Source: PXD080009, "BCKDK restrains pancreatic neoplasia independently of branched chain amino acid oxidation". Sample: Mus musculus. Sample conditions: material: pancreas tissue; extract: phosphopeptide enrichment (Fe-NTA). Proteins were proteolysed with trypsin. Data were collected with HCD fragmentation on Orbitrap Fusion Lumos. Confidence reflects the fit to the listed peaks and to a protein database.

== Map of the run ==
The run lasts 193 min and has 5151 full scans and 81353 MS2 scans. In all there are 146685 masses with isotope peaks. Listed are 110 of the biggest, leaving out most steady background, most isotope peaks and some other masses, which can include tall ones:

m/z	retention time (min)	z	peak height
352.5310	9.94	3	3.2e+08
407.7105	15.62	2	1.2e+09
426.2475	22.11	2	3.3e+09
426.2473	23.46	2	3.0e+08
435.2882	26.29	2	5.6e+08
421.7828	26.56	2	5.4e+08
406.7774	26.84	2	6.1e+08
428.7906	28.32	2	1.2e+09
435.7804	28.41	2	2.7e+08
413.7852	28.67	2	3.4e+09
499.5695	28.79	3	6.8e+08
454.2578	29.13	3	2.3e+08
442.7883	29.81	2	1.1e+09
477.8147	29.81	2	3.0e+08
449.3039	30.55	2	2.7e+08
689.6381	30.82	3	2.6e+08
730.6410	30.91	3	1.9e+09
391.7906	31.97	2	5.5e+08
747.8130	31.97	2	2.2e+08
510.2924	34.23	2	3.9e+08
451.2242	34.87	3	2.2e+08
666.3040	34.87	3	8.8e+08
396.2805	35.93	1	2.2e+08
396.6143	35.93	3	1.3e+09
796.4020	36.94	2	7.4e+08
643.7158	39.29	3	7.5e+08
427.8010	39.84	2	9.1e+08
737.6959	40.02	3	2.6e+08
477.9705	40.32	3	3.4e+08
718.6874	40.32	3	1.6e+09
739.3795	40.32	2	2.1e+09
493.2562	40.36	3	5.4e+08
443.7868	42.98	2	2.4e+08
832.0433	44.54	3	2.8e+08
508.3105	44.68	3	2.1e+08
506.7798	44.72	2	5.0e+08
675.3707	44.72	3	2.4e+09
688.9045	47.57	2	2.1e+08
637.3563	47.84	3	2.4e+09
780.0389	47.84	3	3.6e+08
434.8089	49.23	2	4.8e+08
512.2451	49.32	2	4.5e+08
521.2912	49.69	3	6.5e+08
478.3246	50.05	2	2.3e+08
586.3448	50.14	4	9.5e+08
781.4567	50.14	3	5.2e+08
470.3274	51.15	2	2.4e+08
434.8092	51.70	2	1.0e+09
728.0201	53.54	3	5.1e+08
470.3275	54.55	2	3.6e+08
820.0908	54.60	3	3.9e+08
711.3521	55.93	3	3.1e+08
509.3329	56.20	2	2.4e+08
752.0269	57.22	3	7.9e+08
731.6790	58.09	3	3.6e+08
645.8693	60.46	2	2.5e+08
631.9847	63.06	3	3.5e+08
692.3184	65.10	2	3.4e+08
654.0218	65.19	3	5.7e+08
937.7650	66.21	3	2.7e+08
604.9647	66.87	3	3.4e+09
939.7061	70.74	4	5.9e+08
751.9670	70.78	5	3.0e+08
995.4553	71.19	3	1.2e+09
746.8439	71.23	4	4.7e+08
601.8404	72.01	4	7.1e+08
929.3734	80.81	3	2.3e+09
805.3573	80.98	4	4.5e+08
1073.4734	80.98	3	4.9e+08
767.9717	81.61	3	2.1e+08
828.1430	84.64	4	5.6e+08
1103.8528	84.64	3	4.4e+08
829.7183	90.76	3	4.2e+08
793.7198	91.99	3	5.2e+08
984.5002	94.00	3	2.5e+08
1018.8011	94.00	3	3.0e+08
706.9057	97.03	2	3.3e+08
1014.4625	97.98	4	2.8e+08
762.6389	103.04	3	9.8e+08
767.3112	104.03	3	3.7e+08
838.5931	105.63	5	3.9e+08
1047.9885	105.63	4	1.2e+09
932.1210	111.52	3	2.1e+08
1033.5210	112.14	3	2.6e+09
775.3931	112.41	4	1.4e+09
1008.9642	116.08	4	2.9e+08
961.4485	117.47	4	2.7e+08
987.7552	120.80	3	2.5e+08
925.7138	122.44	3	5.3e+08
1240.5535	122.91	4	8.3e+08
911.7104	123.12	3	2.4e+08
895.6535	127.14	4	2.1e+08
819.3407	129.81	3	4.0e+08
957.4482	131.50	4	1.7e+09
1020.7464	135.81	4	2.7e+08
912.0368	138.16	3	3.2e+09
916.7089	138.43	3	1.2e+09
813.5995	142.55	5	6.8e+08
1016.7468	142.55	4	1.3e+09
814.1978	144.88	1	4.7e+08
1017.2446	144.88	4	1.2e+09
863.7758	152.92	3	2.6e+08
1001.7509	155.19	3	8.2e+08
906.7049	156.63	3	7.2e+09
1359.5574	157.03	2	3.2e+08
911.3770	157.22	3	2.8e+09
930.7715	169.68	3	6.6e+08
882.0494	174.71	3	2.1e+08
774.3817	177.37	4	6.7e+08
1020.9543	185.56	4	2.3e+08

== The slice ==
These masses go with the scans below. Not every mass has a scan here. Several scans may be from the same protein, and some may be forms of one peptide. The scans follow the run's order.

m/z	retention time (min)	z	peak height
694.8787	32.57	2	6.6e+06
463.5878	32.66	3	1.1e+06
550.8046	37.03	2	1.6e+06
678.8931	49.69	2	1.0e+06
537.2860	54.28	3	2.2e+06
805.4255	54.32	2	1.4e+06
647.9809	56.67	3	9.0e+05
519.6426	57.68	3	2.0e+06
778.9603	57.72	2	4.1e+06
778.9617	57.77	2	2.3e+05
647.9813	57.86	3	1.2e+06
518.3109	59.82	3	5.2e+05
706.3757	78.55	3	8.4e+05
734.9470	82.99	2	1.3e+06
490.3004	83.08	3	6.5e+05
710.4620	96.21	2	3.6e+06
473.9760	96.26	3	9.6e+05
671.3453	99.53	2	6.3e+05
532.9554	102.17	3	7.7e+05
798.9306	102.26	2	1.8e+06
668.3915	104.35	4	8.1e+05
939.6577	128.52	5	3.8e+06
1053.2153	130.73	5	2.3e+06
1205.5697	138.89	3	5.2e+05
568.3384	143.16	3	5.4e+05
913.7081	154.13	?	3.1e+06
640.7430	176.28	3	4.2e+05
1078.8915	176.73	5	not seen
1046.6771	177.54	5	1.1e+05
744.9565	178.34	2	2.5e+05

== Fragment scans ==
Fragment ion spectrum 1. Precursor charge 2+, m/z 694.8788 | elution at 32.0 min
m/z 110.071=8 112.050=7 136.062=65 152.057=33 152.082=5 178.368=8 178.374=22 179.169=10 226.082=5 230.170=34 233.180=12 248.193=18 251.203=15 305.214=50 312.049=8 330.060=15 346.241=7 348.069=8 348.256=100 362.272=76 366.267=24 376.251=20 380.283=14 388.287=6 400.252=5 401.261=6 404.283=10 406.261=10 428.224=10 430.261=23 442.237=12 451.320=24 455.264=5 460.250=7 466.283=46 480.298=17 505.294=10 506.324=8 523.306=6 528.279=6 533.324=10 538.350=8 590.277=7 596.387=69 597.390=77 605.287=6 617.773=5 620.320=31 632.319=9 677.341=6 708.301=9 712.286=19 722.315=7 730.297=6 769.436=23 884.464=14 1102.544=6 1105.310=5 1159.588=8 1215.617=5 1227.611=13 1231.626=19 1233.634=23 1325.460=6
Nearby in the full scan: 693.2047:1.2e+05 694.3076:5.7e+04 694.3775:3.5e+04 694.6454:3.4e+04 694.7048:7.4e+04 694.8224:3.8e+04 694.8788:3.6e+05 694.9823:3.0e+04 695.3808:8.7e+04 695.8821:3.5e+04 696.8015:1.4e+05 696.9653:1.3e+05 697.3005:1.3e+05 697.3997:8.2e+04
Fragment assignments:
mz,ion
451.32,y1 +K(+304.21)
538.35,y2 +S
769.44,y5 +GSS
884.46,y6 +D
376.25,b1 +(+304.21)-A
505.29,b2 +E
620.32,b3 +D
677.34,b4 +G
348.26,a1
305.21,whole tag
Rank 1: (+304.21)-AEDGSSSK(+304.21)
ID confidence: near certain
Other candidates: -
Protein: Ribosome-binding protein 1 (Rrbp1, Q99PL5)

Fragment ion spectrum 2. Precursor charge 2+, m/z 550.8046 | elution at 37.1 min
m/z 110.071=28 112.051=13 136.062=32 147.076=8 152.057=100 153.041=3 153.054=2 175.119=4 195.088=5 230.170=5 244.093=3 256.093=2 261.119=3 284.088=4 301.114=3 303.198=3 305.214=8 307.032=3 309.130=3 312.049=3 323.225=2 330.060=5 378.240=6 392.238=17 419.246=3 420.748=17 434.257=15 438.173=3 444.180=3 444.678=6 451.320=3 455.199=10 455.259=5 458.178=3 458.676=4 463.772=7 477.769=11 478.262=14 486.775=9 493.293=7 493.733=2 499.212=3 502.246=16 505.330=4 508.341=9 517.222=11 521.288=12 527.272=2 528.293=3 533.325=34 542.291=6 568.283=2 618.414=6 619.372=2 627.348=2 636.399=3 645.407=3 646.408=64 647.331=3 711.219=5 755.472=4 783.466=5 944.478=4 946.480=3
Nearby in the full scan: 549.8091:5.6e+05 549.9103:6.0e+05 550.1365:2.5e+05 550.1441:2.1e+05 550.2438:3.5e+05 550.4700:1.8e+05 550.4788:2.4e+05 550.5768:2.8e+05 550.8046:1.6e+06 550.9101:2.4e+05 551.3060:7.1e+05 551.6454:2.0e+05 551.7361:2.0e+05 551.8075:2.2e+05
Fragment assignments:
mz,ion
147.08,y1 +Q
261.12,y2 +N
455.20,y4 +HG
568.28,y5 +L
434.26,b1 +(+304.21)-E
533.33,b2 +V
646.41,b3 +L
783.47,b4 +H
392.24,b4^2
420.75,b5^2 +G
477.77,b6^2 +N
244.09,y2-NH3
301.11,y3-NH3
438.17,y4-NH3
505.33,a2
618.41,a3
755.47,a4
542.29,precursor-NH3^2
195.09,int(HG)
309.13,int(HGN)
110.07,imm(H)
305.21,whole tag
Rank 1: (+304.21)-EVLHGNQ
ID confidence: near certain
Other candidates: -
Protein: Large ribosomal subunit protein uL1 (Rpl10a, P53026)

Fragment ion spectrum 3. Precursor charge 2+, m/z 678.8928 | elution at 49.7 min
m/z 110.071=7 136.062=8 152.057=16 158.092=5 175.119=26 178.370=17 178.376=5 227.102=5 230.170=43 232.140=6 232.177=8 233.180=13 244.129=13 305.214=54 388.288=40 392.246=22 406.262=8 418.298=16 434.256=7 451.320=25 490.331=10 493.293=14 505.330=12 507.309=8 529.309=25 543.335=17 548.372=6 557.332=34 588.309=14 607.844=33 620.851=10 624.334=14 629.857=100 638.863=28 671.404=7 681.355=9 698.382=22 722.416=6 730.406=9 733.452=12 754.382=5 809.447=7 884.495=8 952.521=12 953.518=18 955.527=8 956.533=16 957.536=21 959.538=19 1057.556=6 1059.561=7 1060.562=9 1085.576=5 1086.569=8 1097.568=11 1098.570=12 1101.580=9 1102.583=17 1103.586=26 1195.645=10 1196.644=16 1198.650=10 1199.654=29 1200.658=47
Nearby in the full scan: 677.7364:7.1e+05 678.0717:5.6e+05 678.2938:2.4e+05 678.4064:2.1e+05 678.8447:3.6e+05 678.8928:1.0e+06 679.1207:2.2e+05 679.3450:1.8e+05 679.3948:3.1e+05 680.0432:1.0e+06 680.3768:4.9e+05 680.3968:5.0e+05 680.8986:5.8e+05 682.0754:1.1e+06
Fragment assignments:
mz,ion
244.13,y2 +PQ
733.45,y4 +GK(+304.21)
392.25,b1 +(+304.21)-S
493.29,b2 +T
624.33,b3 +M
681.36,b4 +G
557.33,b5^2 +K(+304.21)
227.10,y2-NH3
305.21,whole tag
Rank 1: (+304.21)-STMGK(+304.21)PQ
ID confidence: long shot
Other candidates: -
Protein: Large ribosomal subunit protein uL1 (Rpl10a, P53026), if the peptide is right

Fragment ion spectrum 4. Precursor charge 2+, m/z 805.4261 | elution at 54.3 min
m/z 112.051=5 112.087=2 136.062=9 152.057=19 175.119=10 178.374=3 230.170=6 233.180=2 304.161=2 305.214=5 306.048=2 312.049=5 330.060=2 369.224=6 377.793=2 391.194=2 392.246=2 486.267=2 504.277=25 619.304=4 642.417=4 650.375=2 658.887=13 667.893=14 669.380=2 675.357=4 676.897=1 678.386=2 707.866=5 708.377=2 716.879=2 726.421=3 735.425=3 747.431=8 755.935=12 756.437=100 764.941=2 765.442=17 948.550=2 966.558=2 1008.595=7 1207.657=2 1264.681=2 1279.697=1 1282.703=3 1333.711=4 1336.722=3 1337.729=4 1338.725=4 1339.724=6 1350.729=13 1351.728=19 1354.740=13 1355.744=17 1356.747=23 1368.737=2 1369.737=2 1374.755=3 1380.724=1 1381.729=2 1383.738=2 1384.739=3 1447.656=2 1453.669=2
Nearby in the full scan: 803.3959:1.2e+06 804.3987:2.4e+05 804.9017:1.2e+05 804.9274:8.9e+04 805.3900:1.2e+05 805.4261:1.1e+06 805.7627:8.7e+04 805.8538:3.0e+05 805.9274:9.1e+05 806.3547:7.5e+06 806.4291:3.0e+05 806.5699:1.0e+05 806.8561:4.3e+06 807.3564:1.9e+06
Fragment assignments:
mz,ion
175.12,y1 +R
304.16,y2 +E
391.19,y3 +S
504.28,y4 +L
619.30,y5 +D
392.25,b1 +(+304.21)-S
486.27,y4-H2O
1008.60,b4-H3PO4
669.38,b7-H3PO4^2
756.44,precursor-H3PO4^2
112.09,imm(R-NH3)
305.21,whole tag
Rank 1: (+304.21)-SK(+304.21)S(+79.97)DLSER
ID confidence: very likely
Other candidates: (+304.21)-S(+79.97)K(+304.21)SDLSER - long shot
Protein: Protein FAM110A (Fam110a, Q8R184)

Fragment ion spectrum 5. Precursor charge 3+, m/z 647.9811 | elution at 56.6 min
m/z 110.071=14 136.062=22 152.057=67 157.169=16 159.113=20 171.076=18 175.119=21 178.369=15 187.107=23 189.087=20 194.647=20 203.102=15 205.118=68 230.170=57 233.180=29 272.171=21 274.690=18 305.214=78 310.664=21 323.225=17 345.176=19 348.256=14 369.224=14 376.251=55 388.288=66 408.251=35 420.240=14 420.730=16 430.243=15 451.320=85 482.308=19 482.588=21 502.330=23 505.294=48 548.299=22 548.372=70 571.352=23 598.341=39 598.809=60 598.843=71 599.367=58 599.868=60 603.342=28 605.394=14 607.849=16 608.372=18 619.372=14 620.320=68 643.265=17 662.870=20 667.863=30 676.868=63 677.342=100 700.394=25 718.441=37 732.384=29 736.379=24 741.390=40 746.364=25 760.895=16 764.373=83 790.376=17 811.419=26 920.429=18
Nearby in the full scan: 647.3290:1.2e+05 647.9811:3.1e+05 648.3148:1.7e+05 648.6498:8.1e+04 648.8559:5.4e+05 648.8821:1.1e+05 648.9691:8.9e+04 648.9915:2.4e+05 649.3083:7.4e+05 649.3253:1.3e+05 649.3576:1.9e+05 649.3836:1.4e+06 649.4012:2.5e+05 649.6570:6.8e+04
Compared with scan 1, this peptide measures about 553.18 Da heavier. Shared peaks include scan 1's b1, b2, b3 and b4.
Fragment assignments:
mz,ion
205.12,y2 +SV
376.25,b1 +(+304.21)-A
505.29,b2 +E
620.32,b3 +D
677.34,b4 +G
764.37,b5 +S
790.38,b9^2
187.11,y2-H2O
345.18,y4-H2O
746.36,b5-H2O
920.43,b7-H3PO4
676.87,b8-H3PO4^2
741.39,b9-H3PO4^2
348.26,a1
736.38,a5
619.37,int(K(+304.21)EG)
305.21,whole tag
Rank 1: (+304.21)-AEDGSSS(+79.97)K(+304.21)EGTSV
ID confidence: likely
Other candidates: (+304.21)-AEDGSS(+79.97)SK(+304.21)EGTSV - long shot
Protein: Ribosome-binding protein 1 (Rrbp1, Q99PL5)

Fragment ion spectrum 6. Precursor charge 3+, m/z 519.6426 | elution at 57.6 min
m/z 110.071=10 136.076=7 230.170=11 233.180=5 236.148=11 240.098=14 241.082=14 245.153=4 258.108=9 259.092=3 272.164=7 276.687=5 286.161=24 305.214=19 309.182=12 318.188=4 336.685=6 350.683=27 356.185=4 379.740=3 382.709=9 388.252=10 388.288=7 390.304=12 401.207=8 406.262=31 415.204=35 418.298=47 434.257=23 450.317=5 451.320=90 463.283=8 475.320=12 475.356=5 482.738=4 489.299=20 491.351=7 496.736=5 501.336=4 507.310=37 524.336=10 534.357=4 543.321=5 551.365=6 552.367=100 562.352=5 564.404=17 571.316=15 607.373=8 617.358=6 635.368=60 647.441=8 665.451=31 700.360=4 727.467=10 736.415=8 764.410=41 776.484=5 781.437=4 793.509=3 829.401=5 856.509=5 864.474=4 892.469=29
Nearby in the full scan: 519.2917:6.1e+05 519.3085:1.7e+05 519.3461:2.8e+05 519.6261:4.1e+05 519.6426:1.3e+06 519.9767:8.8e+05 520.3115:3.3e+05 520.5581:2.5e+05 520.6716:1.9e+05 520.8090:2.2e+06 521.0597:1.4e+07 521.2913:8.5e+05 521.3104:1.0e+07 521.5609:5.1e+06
Fragment assignments:
mz,ion
451.32,y1 +K(+304.21)
552.37,y2 +T
276.69,y2^2
665.45,y3 +L
793.51,y4 +Q
406.26,b1 +(+304.21)-T
507.31,b2 +T
635.37,b3 +Q
764.41,b4 +E
892.47,b5 +Q
534.36,y2-H2O
647.44,y3-H2O
776.48,y4-NH3
388.25,y4-H2O^2
489.30,b2-H2O
617.36,b3-H2O
607.37,a3
736.42,a4
864.47,a5
240.10,int(QE-H2O)
258.11,int(QE)
305.21,whole tag
Rank 1: (+304.21)-TTQEQLTK(+304.21)
ID confidence: near certain
Other candidates: -
Protein: Ribosome-binding protein 1 (Rrbp1, Q99PL5)

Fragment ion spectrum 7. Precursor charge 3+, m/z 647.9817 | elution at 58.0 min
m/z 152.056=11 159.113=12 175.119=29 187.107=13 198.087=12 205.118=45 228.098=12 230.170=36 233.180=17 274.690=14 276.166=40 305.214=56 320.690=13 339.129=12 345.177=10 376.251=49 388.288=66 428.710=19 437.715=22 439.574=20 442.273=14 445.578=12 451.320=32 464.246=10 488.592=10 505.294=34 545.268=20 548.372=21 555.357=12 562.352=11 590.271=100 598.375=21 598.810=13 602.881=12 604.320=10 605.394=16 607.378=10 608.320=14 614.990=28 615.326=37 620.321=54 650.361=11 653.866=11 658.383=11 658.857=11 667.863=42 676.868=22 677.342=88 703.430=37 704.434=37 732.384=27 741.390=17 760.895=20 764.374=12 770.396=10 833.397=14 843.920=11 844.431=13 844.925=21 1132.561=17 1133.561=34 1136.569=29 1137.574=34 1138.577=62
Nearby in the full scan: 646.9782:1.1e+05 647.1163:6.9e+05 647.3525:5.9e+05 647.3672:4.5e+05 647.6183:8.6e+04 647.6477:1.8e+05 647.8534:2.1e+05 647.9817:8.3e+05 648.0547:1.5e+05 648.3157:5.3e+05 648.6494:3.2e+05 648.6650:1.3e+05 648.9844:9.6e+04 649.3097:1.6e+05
Against scan 1, this peptide measures about 553.18 Da heavier. Recurring here: that scan's b1, b2, b3 and b4.
Fragment assignments:
mz,ion
205.12,y2 +SV
376.25,b1 +(+304.21)-A
505.29,b2 +E
620.32,b3 +D
677.34,b4 +G
764.37,b5 +S
187.11,y2-H2O
345.18,y4-H2O
833.40,b6-H3PO4
676.87,b8-H3PO4^2
741.39,b9-H3PO4^2
615.33,precursor-H3PO4^3
305.21,whole tag
Rank 1: (+304.21)-AEDGSS(+79.97)SK(+304.21)EGTSV
ID confidence: toss-up
Other candidates: (+304.21)-AEDGSSS(+79.97)K(+304.21)EGTSV - long shot
Protein: Ribosome-binding protein 1 (Rrbp1, Q99PL5)

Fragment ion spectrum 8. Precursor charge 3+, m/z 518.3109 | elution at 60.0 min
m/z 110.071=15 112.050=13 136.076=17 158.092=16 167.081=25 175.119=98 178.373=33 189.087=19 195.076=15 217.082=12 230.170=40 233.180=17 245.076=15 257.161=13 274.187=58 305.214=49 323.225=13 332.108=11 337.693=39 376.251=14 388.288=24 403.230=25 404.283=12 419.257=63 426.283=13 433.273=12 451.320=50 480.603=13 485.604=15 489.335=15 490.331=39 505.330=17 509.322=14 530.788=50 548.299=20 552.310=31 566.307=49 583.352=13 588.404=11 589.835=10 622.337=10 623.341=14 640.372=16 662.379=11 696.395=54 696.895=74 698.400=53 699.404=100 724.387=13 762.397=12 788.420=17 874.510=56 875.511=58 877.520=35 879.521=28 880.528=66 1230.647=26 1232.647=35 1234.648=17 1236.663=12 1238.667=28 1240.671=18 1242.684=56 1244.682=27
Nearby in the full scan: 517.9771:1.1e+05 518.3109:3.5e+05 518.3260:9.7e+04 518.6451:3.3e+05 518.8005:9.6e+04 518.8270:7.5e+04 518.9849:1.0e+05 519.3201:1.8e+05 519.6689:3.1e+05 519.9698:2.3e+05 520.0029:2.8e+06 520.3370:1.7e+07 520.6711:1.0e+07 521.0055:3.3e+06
Fragment assignments:
mz,ion
175.12,y1 +R
274.19,y2 +V
426.28,b2^2 +(+304.21)-K(+304.21)N
583.35,b4^2 +WQ
640.37,b5^2 +N
158.09,y1-NH3
257.16,y2-NH3
305.21,whole tag
Rank 1: (+304.21)-K(+304.21)NWQNVR
ID confidence: very likely
Other candidates: -
Protein: Large ribosomal subunit protein uL1 (Rpl10a, P53026)

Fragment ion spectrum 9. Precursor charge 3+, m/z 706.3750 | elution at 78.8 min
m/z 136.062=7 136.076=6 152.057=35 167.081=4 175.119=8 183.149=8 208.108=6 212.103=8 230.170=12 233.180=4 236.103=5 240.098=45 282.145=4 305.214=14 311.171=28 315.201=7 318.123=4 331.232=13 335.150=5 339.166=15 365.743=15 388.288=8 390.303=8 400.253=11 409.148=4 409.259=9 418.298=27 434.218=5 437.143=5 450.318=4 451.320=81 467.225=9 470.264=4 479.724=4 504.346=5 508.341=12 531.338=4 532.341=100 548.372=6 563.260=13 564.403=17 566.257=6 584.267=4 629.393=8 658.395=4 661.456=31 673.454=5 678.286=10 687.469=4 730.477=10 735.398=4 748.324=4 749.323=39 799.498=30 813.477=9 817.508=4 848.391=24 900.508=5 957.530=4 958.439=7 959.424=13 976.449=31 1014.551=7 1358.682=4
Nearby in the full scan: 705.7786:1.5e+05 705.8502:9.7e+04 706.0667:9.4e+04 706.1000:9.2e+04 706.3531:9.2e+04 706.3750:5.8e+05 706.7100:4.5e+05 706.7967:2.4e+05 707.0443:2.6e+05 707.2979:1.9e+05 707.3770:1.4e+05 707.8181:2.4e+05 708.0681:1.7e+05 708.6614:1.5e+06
Fragment assignments:
mz,ion
451.32,y1 +K(+304.21)
564.40,y2 +I
661.46,y3 +P
331.23,y3^2
418.30,b1 +(+304.21)-I
532.34,b2 +N
629.39,b3 +P
813.48,b5 +PS
900.51,b6 +S
957.53,b7 +G
1014.55,b8 +G
730.48,y4-H3PO4
365.74,y4-H3PO4^2
817.51,y5-H3PO4
409.26,y5-H3PO4^2
1358.68,b12-H3PO4
390.30,a1
504.35,a2
212.10,int(NP)
282.15,int(PPS)
305.21,whole tag
Rank 1: (+304.21)-INPPSSGGTSSS(+79.97)PIK(+304.21)
ID confidence: near certain
Other candidates: -
Protein: POU domain, class 2, transcription factor 1 (Pou2f1, P25425)

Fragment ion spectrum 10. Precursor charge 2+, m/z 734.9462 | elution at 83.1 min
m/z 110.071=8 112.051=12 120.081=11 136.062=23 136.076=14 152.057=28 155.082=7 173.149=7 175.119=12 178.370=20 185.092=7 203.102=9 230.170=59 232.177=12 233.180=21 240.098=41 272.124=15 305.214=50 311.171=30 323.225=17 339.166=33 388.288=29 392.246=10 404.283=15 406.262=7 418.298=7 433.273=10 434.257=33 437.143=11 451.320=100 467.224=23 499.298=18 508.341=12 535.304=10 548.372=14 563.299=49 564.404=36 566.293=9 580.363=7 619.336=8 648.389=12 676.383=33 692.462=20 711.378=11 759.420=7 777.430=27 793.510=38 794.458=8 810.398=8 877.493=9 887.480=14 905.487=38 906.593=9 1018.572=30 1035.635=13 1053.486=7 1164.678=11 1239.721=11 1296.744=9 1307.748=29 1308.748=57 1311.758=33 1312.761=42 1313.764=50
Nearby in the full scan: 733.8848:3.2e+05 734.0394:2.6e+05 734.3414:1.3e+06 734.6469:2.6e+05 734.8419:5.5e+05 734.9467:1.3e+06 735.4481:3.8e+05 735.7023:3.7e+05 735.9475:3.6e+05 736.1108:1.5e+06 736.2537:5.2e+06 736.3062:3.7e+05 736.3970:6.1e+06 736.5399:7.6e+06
Fragment assignments:
mz,ion
451.32,y1 +K(+304.21)
564.40,y2 +L
692.46,y3 +Q
793.51,y4 +T
906.59,y5 +I
1035.64,y6 +E
434.26,b1 +(+304.21)-E
563.30,b2 +E
676.38,b3 +I
777.43,b4 +T
905.49,b5 +Q
1018.57,b6 +L
759.42,b4-H2O
887.48,b5-H2O
406.26,a1
535.30,a2
648.39,a3
877.49,a5
305.21,whole tag
Rank 1: (+304.21)-EEITQLK(+304.21)
ID confidence: near certain
Other candidates: -
Protein: Ribosome-binding protein 1 (Rrbp1, Q99PL5)

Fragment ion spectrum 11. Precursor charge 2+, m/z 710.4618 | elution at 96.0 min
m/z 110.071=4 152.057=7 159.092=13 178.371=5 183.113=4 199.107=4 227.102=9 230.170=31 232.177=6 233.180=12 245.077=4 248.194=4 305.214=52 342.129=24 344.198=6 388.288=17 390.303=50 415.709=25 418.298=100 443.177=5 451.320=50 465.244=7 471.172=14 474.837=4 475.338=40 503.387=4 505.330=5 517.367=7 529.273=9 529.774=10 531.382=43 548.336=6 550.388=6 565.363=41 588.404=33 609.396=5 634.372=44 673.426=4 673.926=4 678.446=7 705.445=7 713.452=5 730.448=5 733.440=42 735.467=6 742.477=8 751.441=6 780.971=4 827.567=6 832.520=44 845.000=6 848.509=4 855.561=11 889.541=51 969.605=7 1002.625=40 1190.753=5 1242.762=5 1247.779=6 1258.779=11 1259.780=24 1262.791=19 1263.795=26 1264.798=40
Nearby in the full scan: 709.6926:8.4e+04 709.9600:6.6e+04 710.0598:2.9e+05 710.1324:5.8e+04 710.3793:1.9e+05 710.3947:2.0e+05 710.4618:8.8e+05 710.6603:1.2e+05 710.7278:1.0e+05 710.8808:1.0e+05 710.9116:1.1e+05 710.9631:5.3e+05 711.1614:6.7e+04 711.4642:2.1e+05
Fragment assignments:
mz,ion
451.32,y1 +K(+304.21)
565.36,y2 +N
678.45,y3 +L
735.47,y4 +G
832.52,y5 +P
889.54,y6 +G
1002.63,y7 +L
418.30,b1 +(+304.21)-I
531.38,b2 +L
588.40,b3 +G
742.48,b5 +PG
855.56,b6 +L
969.61,b7 +N
548.34,y2-NH3
390.30,a1
503.39,a2
827.57,a6
305.21,whole tag
Rank 1: (+304.21)-ILGPGLNK(+304.21)
ID confidence: near certain
Other candidates: -
Protein: Large ribosomal subunit protein uL1 (Rpl10a, P53026)

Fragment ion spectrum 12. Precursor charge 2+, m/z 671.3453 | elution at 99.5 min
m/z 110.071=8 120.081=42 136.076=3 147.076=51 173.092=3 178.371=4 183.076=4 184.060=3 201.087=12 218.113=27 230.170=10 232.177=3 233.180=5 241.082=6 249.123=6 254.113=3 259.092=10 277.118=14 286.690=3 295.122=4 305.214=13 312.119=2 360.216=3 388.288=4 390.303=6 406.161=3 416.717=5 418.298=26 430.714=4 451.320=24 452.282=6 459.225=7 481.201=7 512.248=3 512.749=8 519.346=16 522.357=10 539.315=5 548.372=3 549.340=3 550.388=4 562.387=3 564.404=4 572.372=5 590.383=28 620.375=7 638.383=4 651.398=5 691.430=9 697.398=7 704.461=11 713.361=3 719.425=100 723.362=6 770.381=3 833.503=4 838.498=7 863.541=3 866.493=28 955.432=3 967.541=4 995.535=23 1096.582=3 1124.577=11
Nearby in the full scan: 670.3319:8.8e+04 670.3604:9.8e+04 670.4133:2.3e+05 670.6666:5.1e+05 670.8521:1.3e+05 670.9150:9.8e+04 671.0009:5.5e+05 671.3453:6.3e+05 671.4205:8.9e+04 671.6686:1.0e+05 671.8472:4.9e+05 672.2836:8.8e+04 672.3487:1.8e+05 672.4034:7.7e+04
Fragment assignments:
mz,ion
147.08,y1 +Q
218.11,y2 +A
418.30,b1 +(+304.21)-L
519.35,b2 +T
590.38,b3 +A
719.43,b4 +E
866.49,b5 +F
995.54,b6 +E
1124.58,b7 +E
201.09,y2-NH3
572.37,b3-H2O
390.30,a1
562.39,a3
691.43,a4
838.50,a5
967.54,a6
1096.58,a7
173.09,int(TA)
241.08,int(EE-H2O)
249.12,int(EF-CO)
259.09,int(EE)
277.12,int(EF)
406.16,int(EFE)
120.08,imm(F)
305.21,whole tag
Rank 1: (+304.21)-LTAEFEEAQ
ID confidence: near certain
Other candidates: -
Protein: Ribosome-binding protein 1 (Rrbp1, Q99PL5)

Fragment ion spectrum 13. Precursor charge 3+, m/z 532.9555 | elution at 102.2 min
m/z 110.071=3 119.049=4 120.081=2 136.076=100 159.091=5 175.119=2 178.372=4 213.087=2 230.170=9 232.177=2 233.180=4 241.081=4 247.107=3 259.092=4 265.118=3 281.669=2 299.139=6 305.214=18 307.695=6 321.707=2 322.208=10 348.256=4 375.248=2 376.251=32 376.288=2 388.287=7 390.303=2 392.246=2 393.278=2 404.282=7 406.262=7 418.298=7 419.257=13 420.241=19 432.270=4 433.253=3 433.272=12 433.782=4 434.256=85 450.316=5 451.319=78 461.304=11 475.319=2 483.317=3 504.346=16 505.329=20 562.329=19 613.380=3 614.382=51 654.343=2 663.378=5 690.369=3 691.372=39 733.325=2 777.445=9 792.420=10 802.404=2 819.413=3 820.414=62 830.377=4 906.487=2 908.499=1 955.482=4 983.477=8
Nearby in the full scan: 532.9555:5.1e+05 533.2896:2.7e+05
Fragment assignments:
mz,ion
451.32,y1 +K(+304.21)
614.38,y2 +Y
307.70,y2^2
777.45,y3 +Y
906.49,y4 +E
376.25,b1 +(+304.21)-A
562.33,b2 +W
691.37,b3 +E
820.41,b4 +E
983.48,b5 +Y
802.40,b4-H2O
348.26,a1
663.38,a3
792.42,a4
955.48,a5
241.08,int(EE-H2O)
259.09,int(EE)
136.08,imm(Y)
159.09,imm(W)
305.21,whole tag
Rank 1: (+304.21)-AWEEYYK(+304.21)
ID confidence: near certain
Other candidates: -
Protein: Far upstream element-binding protein 2 (Khsrp, Q3U0V1) (or a close relative)

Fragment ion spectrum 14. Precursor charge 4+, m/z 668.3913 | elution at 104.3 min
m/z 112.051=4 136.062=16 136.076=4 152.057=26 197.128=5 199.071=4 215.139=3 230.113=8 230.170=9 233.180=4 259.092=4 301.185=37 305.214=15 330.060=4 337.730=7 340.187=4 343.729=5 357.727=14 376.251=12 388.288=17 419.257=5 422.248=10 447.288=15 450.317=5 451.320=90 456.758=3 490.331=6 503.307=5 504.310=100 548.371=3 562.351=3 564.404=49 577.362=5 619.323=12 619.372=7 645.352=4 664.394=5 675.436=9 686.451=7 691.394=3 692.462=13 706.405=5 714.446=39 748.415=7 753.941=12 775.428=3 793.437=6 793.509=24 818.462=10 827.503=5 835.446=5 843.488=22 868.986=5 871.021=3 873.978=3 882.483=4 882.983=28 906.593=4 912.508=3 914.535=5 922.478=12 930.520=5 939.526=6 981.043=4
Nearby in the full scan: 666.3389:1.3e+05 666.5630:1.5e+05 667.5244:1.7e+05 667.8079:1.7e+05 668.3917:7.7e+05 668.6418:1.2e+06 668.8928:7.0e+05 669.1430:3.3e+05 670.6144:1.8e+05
Against scan 10, the neutral mass is about 1201.66 Da heavier. The peaks in common include scan 10's y1, y2, y3, y4 and y5.
Fragment assignments:
mz,ion
451.32,y1 +K(+304.21)
564.40,y2 +L
692.46,y3 +Q
793.51,y4 +T
906.59,y5 +I
827.50,y9^2
871.02,y10^2 +S
914.54,y11^2 +S
376.25,b1 +(+304.21)-A
447.29,b2 +A
504.31,b3 +G
714.45,b5 +PL
843.49,b6 +E
930.52,b7 +S
753.94,b10^2 +SGK(+304.21)
818.46,b11^2 +E
882.98,b12^2 +E
939.53,b13^2 +I
675.44,y3-NH3
912.51,b7-H2O
873.98,b12-H2O^2
981.04,b14-H2O^2
686.45,a5
197.13,int(IT-H2O)
215.14,int(IT)
230.11,int(TQ)
259.09,int(EE)
340.19,int(PLE)
490.33,int(GK(+304.21))
562.35,int(K(+304.21)E)
577.36,int(SGK(+304.21))
619.37,int(GK(+304.21)E)
664.39,int(SSGK(+304.21))
691.39,int(K(+304.21)EE)
706.41,int(SGK(+304.21)E)
748.42,int(GK(+304.21)EE)
305.21,whole tag
Rank 1: (+304.21)-AAGPLESSGK(+304.21)EEITQLK(+304.21)
ID confidence: near certain
Other candidates: -
Protein: Ribosome-binding protein 1 (Rrbp1, Q99PL5)

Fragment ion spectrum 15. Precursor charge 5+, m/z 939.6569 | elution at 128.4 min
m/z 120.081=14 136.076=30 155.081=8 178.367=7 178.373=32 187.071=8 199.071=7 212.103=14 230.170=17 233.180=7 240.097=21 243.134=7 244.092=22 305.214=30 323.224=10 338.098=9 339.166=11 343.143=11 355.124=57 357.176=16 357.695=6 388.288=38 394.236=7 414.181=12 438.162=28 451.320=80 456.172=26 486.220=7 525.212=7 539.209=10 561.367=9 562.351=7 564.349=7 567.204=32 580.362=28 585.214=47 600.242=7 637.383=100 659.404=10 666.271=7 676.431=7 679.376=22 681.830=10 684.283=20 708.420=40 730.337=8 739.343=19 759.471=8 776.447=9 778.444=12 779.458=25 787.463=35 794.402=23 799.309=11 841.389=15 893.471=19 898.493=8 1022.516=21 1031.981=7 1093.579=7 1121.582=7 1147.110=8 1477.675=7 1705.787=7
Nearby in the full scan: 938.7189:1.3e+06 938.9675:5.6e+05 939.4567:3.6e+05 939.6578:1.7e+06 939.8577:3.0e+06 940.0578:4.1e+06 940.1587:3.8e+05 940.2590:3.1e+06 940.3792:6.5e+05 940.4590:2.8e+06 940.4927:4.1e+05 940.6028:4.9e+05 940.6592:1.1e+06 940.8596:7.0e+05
Fragment assignments:
mz,ion
451.32,y1 +K(+304.21)
580.36,y2 +E
637.38,y3 +G
708.42,y4 +A
779.46,y5 +A
1093.58,y9
1147.11,y17^2
562.35,y2-H2O
240.10,b2-H3PO4
355.12,b3-H3PO4
456.17,b4-H3PO4
585.21,b5-H3PO4
684.28,b6-H3PO4
799.31,b7-H3PO4
681.83,b9-H3PO4^2
1477.68,b10-H3PO4
739.34,b10-H3PO4^2
1705.79,b12-H3PO4
187.07,int(AD)
243.13,int(EL)
244.09,int(QD)
339.17,int(ELN-H2O)
343.14,int(PMN)
357.18,int(ELN)
414.18,int(PMNA)
486.22,int(ELNE)
561.37,int(K(+304.21)Q)
564.35,int(MK(+304.21))
600.24,int(PMNAAD)
659.40,int(PEK(+304.21))
679.38,int(DMK(+304.21))
776.45,int(K(+304.21)DVE)
778.44,int(VDMK(+304.21))
787.46,int(PEK(+304.21)Q)
794.40,int(DMK(+304.21)D)
305.21,whole tag
Rank 1: (+42.01)-S(+79.97)QDTEVDMK(+304.21)DVELNELEPEK(+304.21)QPMNAADGAAAGEK(+304.21)
ID confidence: very likely
Other candidates: -
Protein: Amino acid transporter heavy chain SLC3A2 (Slc3a2, P10852)

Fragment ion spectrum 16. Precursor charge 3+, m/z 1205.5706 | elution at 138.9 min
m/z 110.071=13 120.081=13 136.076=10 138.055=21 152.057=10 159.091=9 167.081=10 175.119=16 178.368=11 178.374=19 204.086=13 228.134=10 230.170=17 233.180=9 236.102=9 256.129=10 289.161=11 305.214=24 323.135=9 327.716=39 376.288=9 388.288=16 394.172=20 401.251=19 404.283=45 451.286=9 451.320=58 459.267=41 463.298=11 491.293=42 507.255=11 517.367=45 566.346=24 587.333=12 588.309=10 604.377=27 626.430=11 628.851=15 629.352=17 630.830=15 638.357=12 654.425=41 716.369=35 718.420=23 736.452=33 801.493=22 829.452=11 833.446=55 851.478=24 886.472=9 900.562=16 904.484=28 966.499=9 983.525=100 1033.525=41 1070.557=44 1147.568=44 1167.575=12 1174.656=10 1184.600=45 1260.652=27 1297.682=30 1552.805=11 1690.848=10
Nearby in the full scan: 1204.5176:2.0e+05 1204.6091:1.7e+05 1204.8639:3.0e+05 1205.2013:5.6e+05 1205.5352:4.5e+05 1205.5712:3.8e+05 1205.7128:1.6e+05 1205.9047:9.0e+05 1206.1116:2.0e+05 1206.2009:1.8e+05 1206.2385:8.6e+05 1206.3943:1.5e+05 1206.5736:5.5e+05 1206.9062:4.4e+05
Fragment assignments:
mz,ion
175.12,y1 +R
289.16,y2 +N
459.27,y4 +GL
588.31,y5 +E
716.37,y7 +GA
829.45,y8 +L
886.47,y9 +G
983.53,y10 +P
1070.56,y11 +S
1184.60,y12 +N
1297.68,y13 +L
1552.81,y16 +PSA
491.29,b1 +(+304.21)-W
604.38,b2 +L
718.42,b3 +N
833.45,b4 +D
904.48,b5 +A
1033.53,b6 +E
1147.57,b7 +N
1260.65,b8 +L
966.50,y10-NH3
1167.58,y12-NH3
463.30,a1
228.13,int(LN)
256.13,int(PSA)
159.09,imm(W)
305.21,whole tag
Rank 1: (+304.21)-WLNDAENLSSDSTASS(+79.97)PSALNSPGLGAEGLNR
ID confidence: toss-up
Other candidates: (+304.21)-WLNDAENLSS(+79.97)DSTASSPSALNSPGLGAEGLNR - long shot; (+304.21)-WLNDAENLSSDS(+79.97)TASSPSALNSPGLGAEGLNR - long shot; (+304.21)-WLNDAENLSSDSTAS(+79.97)SPSALNSPGLGAEGLNR - long shot
Protein: POU domain, class 2, transcription factor 1 (Pou2f1, P25425), if the peptide is right

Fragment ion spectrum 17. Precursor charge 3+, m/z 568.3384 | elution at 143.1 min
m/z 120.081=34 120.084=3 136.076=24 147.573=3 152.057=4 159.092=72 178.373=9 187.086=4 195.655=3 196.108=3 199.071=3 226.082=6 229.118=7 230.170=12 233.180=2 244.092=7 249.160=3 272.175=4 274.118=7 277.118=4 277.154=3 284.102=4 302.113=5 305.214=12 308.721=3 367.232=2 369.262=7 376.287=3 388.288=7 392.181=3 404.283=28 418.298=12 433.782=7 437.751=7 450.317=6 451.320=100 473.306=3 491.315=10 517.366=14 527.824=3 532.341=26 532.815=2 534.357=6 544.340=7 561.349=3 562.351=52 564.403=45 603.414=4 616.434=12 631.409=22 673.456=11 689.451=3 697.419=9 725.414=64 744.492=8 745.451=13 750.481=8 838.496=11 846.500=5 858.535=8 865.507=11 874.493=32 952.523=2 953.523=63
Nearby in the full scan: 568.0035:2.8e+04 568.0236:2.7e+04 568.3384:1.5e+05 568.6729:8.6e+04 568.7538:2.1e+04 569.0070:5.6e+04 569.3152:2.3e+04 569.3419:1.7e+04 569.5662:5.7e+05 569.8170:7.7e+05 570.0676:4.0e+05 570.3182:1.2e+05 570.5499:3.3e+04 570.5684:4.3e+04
Fragment assignments:
mz,ion
451.32,y1 +K(+304.21)
564.40,y2 +I
750.48,y3 +W
865.51,y4 +D
404.28,b1 +(+304.21)-V
491.32,b2 +S
562.35,b3 +A
725.41,b4 +Y
838.50,b5 +I
953.52,b6 +D
367.23,y3-NH3^2
473.31,b2-H2O
544.34,b3-H2O
376.29,a1
534.36,a3
697.42,a4
229.12,int(ID)
249.16,int(YI-CO)
274.12,int(DW-CO)
277.15,int(YI)
302.11,int(DW)
392.18,int(YID)
136.08,imm(Y)
159.09,imm(W)
305.21,whole tag
Rank 1: (+304.21)-VSAYIDWIK(+304.21)
ID confidence: near certain
Other candidates: -
Protein: Chymotrypsin-C (Ctrc, Q3SYP2)

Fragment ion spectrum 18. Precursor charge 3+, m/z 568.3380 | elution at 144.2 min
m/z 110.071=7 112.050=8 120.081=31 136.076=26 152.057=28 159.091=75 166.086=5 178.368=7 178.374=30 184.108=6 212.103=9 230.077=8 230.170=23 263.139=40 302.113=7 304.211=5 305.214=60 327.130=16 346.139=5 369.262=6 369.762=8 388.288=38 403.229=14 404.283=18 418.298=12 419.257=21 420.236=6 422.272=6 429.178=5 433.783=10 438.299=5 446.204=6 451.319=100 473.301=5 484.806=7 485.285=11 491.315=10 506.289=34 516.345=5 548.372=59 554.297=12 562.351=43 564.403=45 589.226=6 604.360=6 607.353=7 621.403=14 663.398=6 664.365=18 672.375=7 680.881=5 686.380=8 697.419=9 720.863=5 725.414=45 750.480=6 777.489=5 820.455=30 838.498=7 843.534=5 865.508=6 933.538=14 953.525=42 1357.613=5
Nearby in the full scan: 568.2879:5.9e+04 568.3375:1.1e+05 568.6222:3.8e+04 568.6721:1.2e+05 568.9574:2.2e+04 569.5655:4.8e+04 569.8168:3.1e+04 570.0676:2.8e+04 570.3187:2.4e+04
Same precursor as scan 17. Recurring here: scan 17's b3, b4, b5, b6, y1, y2, y3 and y4.
Fragment assignments:
mz,ion
451.32,y1 +K(+304.21)
564.40,y2 +I
750.48,y3 +W
865.51,y4 +D
404.28,b1 +(+304.21)-V
491.32,b2 +S
562.35,b3 +A
725.41,b4 +Y
838.50,b5 +I
953.53,b6 +D
473.30,b2-H2O
697.42,a4
136.08,imm(Y)
159.09,imm(W)
305.21,whole tag
Rank 1: (+304.21)-VSAYIDWIK(+304.21)
ID confidence: near certain
Other candidates: -
Protein: Chymotrypsin-C (Ctrc, Q3SYP2)

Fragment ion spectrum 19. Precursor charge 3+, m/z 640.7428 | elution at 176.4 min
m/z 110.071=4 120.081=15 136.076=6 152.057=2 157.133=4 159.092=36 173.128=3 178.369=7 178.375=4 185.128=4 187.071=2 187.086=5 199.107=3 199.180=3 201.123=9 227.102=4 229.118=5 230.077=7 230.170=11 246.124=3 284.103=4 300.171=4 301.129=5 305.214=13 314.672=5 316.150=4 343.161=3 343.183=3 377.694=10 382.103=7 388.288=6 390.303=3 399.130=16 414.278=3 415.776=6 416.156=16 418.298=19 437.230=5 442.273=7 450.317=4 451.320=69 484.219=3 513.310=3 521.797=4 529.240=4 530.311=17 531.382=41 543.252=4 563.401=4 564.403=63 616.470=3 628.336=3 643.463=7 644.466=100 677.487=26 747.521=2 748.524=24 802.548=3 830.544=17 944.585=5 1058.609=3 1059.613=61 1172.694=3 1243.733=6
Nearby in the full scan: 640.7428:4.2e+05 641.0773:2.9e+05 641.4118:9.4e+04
Fragment assignments:
mz,ion
451.32,y1 +K(+304.21)
564.40,y2 +I
677.49,y3 +I
748.52,y4 +A
418.30,b1 +(+304.21)-L
531.38,b2 +L
644.47,b3 +L
830.54,b4 +W
944.59,b5 +N
1059.61,b6 +D
1172.69,b7 +I
1243.73,b8 +A
390.30,a1
616.47,a3
802.55,a4
157.13,int(IA-CO)
185.13,int(IA)
201.12,int(DI-CO)
229.12,int(DI)
230.08,int(ND)
300.17,int(LW)
301.13,int(WN)
343.16,int(NDI)
416.16,int(WND)
529.24,int(LWND)
159.09,imm(W)
305.21,whole tag
Rank 1: (+304.21)-LLLWNDIAIIK(+304.21)
ID confidence: near certain
Other candidates: -
Protein: Chymotrypsin-C (Ctrc, Q3SYP2)

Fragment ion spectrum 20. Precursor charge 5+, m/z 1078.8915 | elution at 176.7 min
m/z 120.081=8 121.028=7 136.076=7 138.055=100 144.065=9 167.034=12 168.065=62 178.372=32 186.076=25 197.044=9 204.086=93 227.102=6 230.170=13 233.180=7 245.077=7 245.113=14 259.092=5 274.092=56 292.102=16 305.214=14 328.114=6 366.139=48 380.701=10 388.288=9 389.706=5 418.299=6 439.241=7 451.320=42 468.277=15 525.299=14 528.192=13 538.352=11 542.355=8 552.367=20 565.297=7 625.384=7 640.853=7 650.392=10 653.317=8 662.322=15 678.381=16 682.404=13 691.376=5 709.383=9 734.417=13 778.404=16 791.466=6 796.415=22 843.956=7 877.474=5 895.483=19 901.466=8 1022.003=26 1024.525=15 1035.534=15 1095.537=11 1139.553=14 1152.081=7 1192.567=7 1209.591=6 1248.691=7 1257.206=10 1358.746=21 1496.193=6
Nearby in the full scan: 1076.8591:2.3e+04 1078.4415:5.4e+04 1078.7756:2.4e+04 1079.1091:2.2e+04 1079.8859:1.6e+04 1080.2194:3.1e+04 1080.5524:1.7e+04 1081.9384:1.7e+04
Fragment assignments:
mz,ion
451.32,y1 +K(+304.21)
552.37,y2 +T
418.30,b1 +(+304.21)-L
734.42,b4 +MNA
138.06,HexNAc fragment oxonium
144.07,HexNAc fragment oxonium
168.07,HexNAc-2H2O oxonium
186.08,HexNAc-H2O oxonium
204.09,HexNAc oxonium
274.09,NeuAc-H2O oxonium
292.10,NeuAc oxonium
366.14,HexHexNAc oxonium
528.19,Hex2HexNAc oxonium
1257.21,Y0^2
1358.75,Y1^2
136.08,imm(Y)
305.21,whole tag
Rank 1: (+304.21)-LMNAPLYLAEWQNITK(+304.21) with an N-glycan of about 2877 Da, composition not settled
ID confidence: very likely
Other candidates: -
Protein: Amino acid transporter heavy chain SLC3A2 (Slc3a2, P10852)

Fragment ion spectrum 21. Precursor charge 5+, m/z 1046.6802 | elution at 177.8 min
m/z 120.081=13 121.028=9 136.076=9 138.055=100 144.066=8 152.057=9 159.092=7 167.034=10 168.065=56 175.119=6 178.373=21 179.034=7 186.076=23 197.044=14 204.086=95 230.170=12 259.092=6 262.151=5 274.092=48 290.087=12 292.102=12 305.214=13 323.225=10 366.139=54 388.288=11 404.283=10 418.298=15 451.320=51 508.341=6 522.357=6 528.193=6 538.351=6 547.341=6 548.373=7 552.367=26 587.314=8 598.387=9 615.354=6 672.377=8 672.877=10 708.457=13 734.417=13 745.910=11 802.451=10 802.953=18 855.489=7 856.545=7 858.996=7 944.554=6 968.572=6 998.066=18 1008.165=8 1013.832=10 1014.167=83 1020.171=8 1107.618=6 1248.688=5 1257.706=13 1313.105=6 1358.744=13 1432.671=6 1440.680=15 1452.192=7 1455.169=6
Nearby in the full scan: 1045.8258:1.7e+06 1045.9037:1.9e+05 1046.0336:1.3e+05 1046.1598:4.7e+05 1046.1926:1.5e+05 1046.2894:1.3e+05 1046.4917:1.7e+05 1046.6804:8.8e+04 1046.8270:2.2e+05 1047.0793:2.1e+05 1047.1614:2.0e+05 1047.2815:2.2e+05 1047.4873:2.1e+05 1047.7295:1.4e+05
Fragment assignments: none made
Rank 1: no peptide assigned

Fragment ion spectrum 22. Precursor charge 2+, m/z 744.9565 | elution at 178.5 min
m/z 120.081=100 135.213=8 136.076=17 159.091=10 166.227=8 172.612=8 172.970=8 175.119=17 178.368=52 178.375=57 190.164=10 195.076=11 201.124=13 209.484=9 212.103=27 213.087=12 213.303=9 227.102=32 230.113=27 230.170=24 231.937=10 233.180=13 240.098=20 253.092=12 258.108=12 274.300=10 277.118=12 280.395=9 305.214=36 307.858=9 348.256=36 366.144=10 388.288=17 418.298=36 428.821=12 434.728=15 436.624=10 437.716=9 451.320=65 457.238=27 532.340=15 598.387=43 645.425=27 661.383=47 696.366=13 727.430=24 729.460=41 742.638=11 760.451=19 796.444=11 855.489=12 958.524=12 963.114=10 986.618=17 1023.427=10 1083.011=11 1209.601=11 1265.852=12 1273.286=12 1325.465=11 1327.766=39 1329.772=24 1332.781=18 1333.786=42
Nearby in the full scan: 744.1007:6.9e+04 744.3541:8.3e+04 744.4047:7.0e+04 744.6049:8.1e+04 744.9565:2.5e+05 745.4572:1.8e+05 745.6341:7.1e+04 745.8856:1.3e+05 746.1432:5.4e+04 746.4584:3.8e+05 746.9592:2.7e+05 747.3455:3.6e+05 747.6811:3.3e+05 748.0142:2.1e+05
Fragment assignments:
mz,ion
175.12,y1 +R
729.46,y6
958.52,y8 +ND
418.30,b1 +(+304.21)-I
645.43,b3 +IN
760.45,b4 +D
986.62,b6 +LL
305.21,whole tag
Rank 1: (+304.21)-IINDLLQSLR
ID confidence: likely
Other candidates: -
Protein: Far upstream element-binding protein 2 (Khsrp, Q3U0V1), if the peptide is right

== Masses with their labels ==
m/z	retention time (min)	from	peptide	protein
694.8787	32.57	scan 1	(+304.21)-AEDGSSSK(+304.21)	Rrbp1
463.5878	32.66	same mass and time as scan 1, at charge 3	(+304.21)-AEDGSSSK(+304.21)	Rrbp1
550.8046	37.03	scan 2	(+304.21)-EVLHGNQ	Rpl10a
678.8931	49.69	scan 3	(+304.21)-STMGK(+304.21)PQ (only a guess)	Rpl10a, if the peptide is right
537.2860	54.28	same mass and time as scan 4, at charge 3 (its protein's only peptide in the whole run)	(+304.21)-SK(+304.21)S(+79.97)DLSER (site uncertain)	Fam110a (rests on one peptide)
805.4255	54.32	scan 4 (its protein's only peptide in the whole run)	(+304.21)-SK(+304.21)S(+79.97)DLSER (site uncertain)	Fam110a (rests on one peptide)
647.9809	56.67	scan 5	(+304.21)-AEDGSSS(+79.97)K(+304.21)EGTSV (site uncertain)	Rrbp1
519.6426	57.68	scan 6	(+304.21)-TTQEQLTK(+304.21)	Rrbp1
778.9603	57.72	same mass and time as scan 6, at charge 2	(+304.21)-TTQEQLTK(+304.21)	Rrbp1
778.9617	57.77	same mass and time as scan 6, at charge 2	(+304.21)-TTQEQLTK(+304.21)	Rrbp1
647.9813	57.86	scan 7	(+304.21)-AEDGSS(+79.97)SK(+304.21)EGTSV (site uncertain)	Rrbp1
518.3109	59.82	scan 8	(+304.21)-K(+304.21)NWQNVR	Rpl10a
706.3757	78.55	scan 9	(+304.21)-INPPSSGGTSSS(+79.97)PIK(+304.21)	Pou2f1
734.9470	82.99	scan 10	(+304.21)-EEITQLK(+304.21)	Rrbp1
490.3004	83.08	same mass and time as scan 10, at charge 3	(+304.21)-EEITQLK(+304.21)	Rrbp1
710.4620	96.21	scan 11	(+304.21)-ILGPGLNK(+304.21)	Rpl10a
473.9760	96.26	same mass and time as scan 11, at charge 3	(+304.21)-ILGPGLNK(+304.21)	Rpl10a
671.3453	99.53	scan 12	(+304.21)-LTAEFEEAQ	Rrbp1
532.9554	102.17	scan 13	(+304.21)-AWEEYYK(+304.21)	Khsrp (or a close relative)
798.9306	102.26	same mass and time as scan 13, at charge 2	(+304.21)-AWEEYYK(+304.21)	Khsrp (or a close relative)
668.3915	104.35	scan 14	(+304.21)-AAGPLESSGK(+304.21)EEITQLK(+304.21)	Rrbp1
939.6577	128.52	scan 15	(+42.01)-S(+79.97)QDTEVDMK(+304.21)DVELNELEPEK(+304.21)QPMNAADGAAAGEK(+304.21)	Slc3a2
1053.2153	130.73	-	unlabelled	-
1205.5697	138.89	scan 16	(+304.21)-WLNDAENLSSDSTASS(+79.97)PSALNSPGLGAEGLNR (only a guess)	Pou2f1, if the peptide is right
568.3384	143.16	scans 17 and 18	(+304.21)-VSAYIDWIK(+304.21)	Ctrc
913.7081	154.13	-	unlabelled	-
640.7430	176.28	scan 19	(+304.21)-LLLWNDIAIIK(+304.21)	Ctrc
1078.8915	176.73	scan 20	(+304.21)-LMNAPLYLAEWQNITK(+304.21), glycosylated (about 2877 Da of glycan, composition uncertain)	Slc3a2
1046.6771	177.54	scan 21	unlabelled	-
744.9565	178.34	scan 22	(+304.21)-IINDLLQSLR (uncertain)	Khsrp, if the peptide is right

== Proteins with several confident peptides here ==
- Scans 1, 5, 6, 7, 10, 12 and 14: 6 peptides of Ribosome-binding protein 1 (Rrbp1, Q99PL5). These scans cover residues 1506-1514, 1529-1545, 1571-1578 and 1593-1605 of its 1605 residues.
- Scans 2, 8 and 11: 3 peptides of Large ribosomal subunit protein uL1 (Rpl10a, P53026). These scans cover residues 16-22, 123-130 and 196-202 of its 217 residues. Scan 3 may belong here too.
- Scans 15 and 20: 2 peptides of Amino acid transporter heavy chain SLC3A2 (Slc3a2, P10852). These scans cover residues 2-35 and 247-262 of its 526 residues.
- Scans 17, 18 and 19: 2 peptides of Chymotrypsin-C (Ctrc, Q3SYP2). These scans cover residues 116-126 and 255-263 of its 268 residues.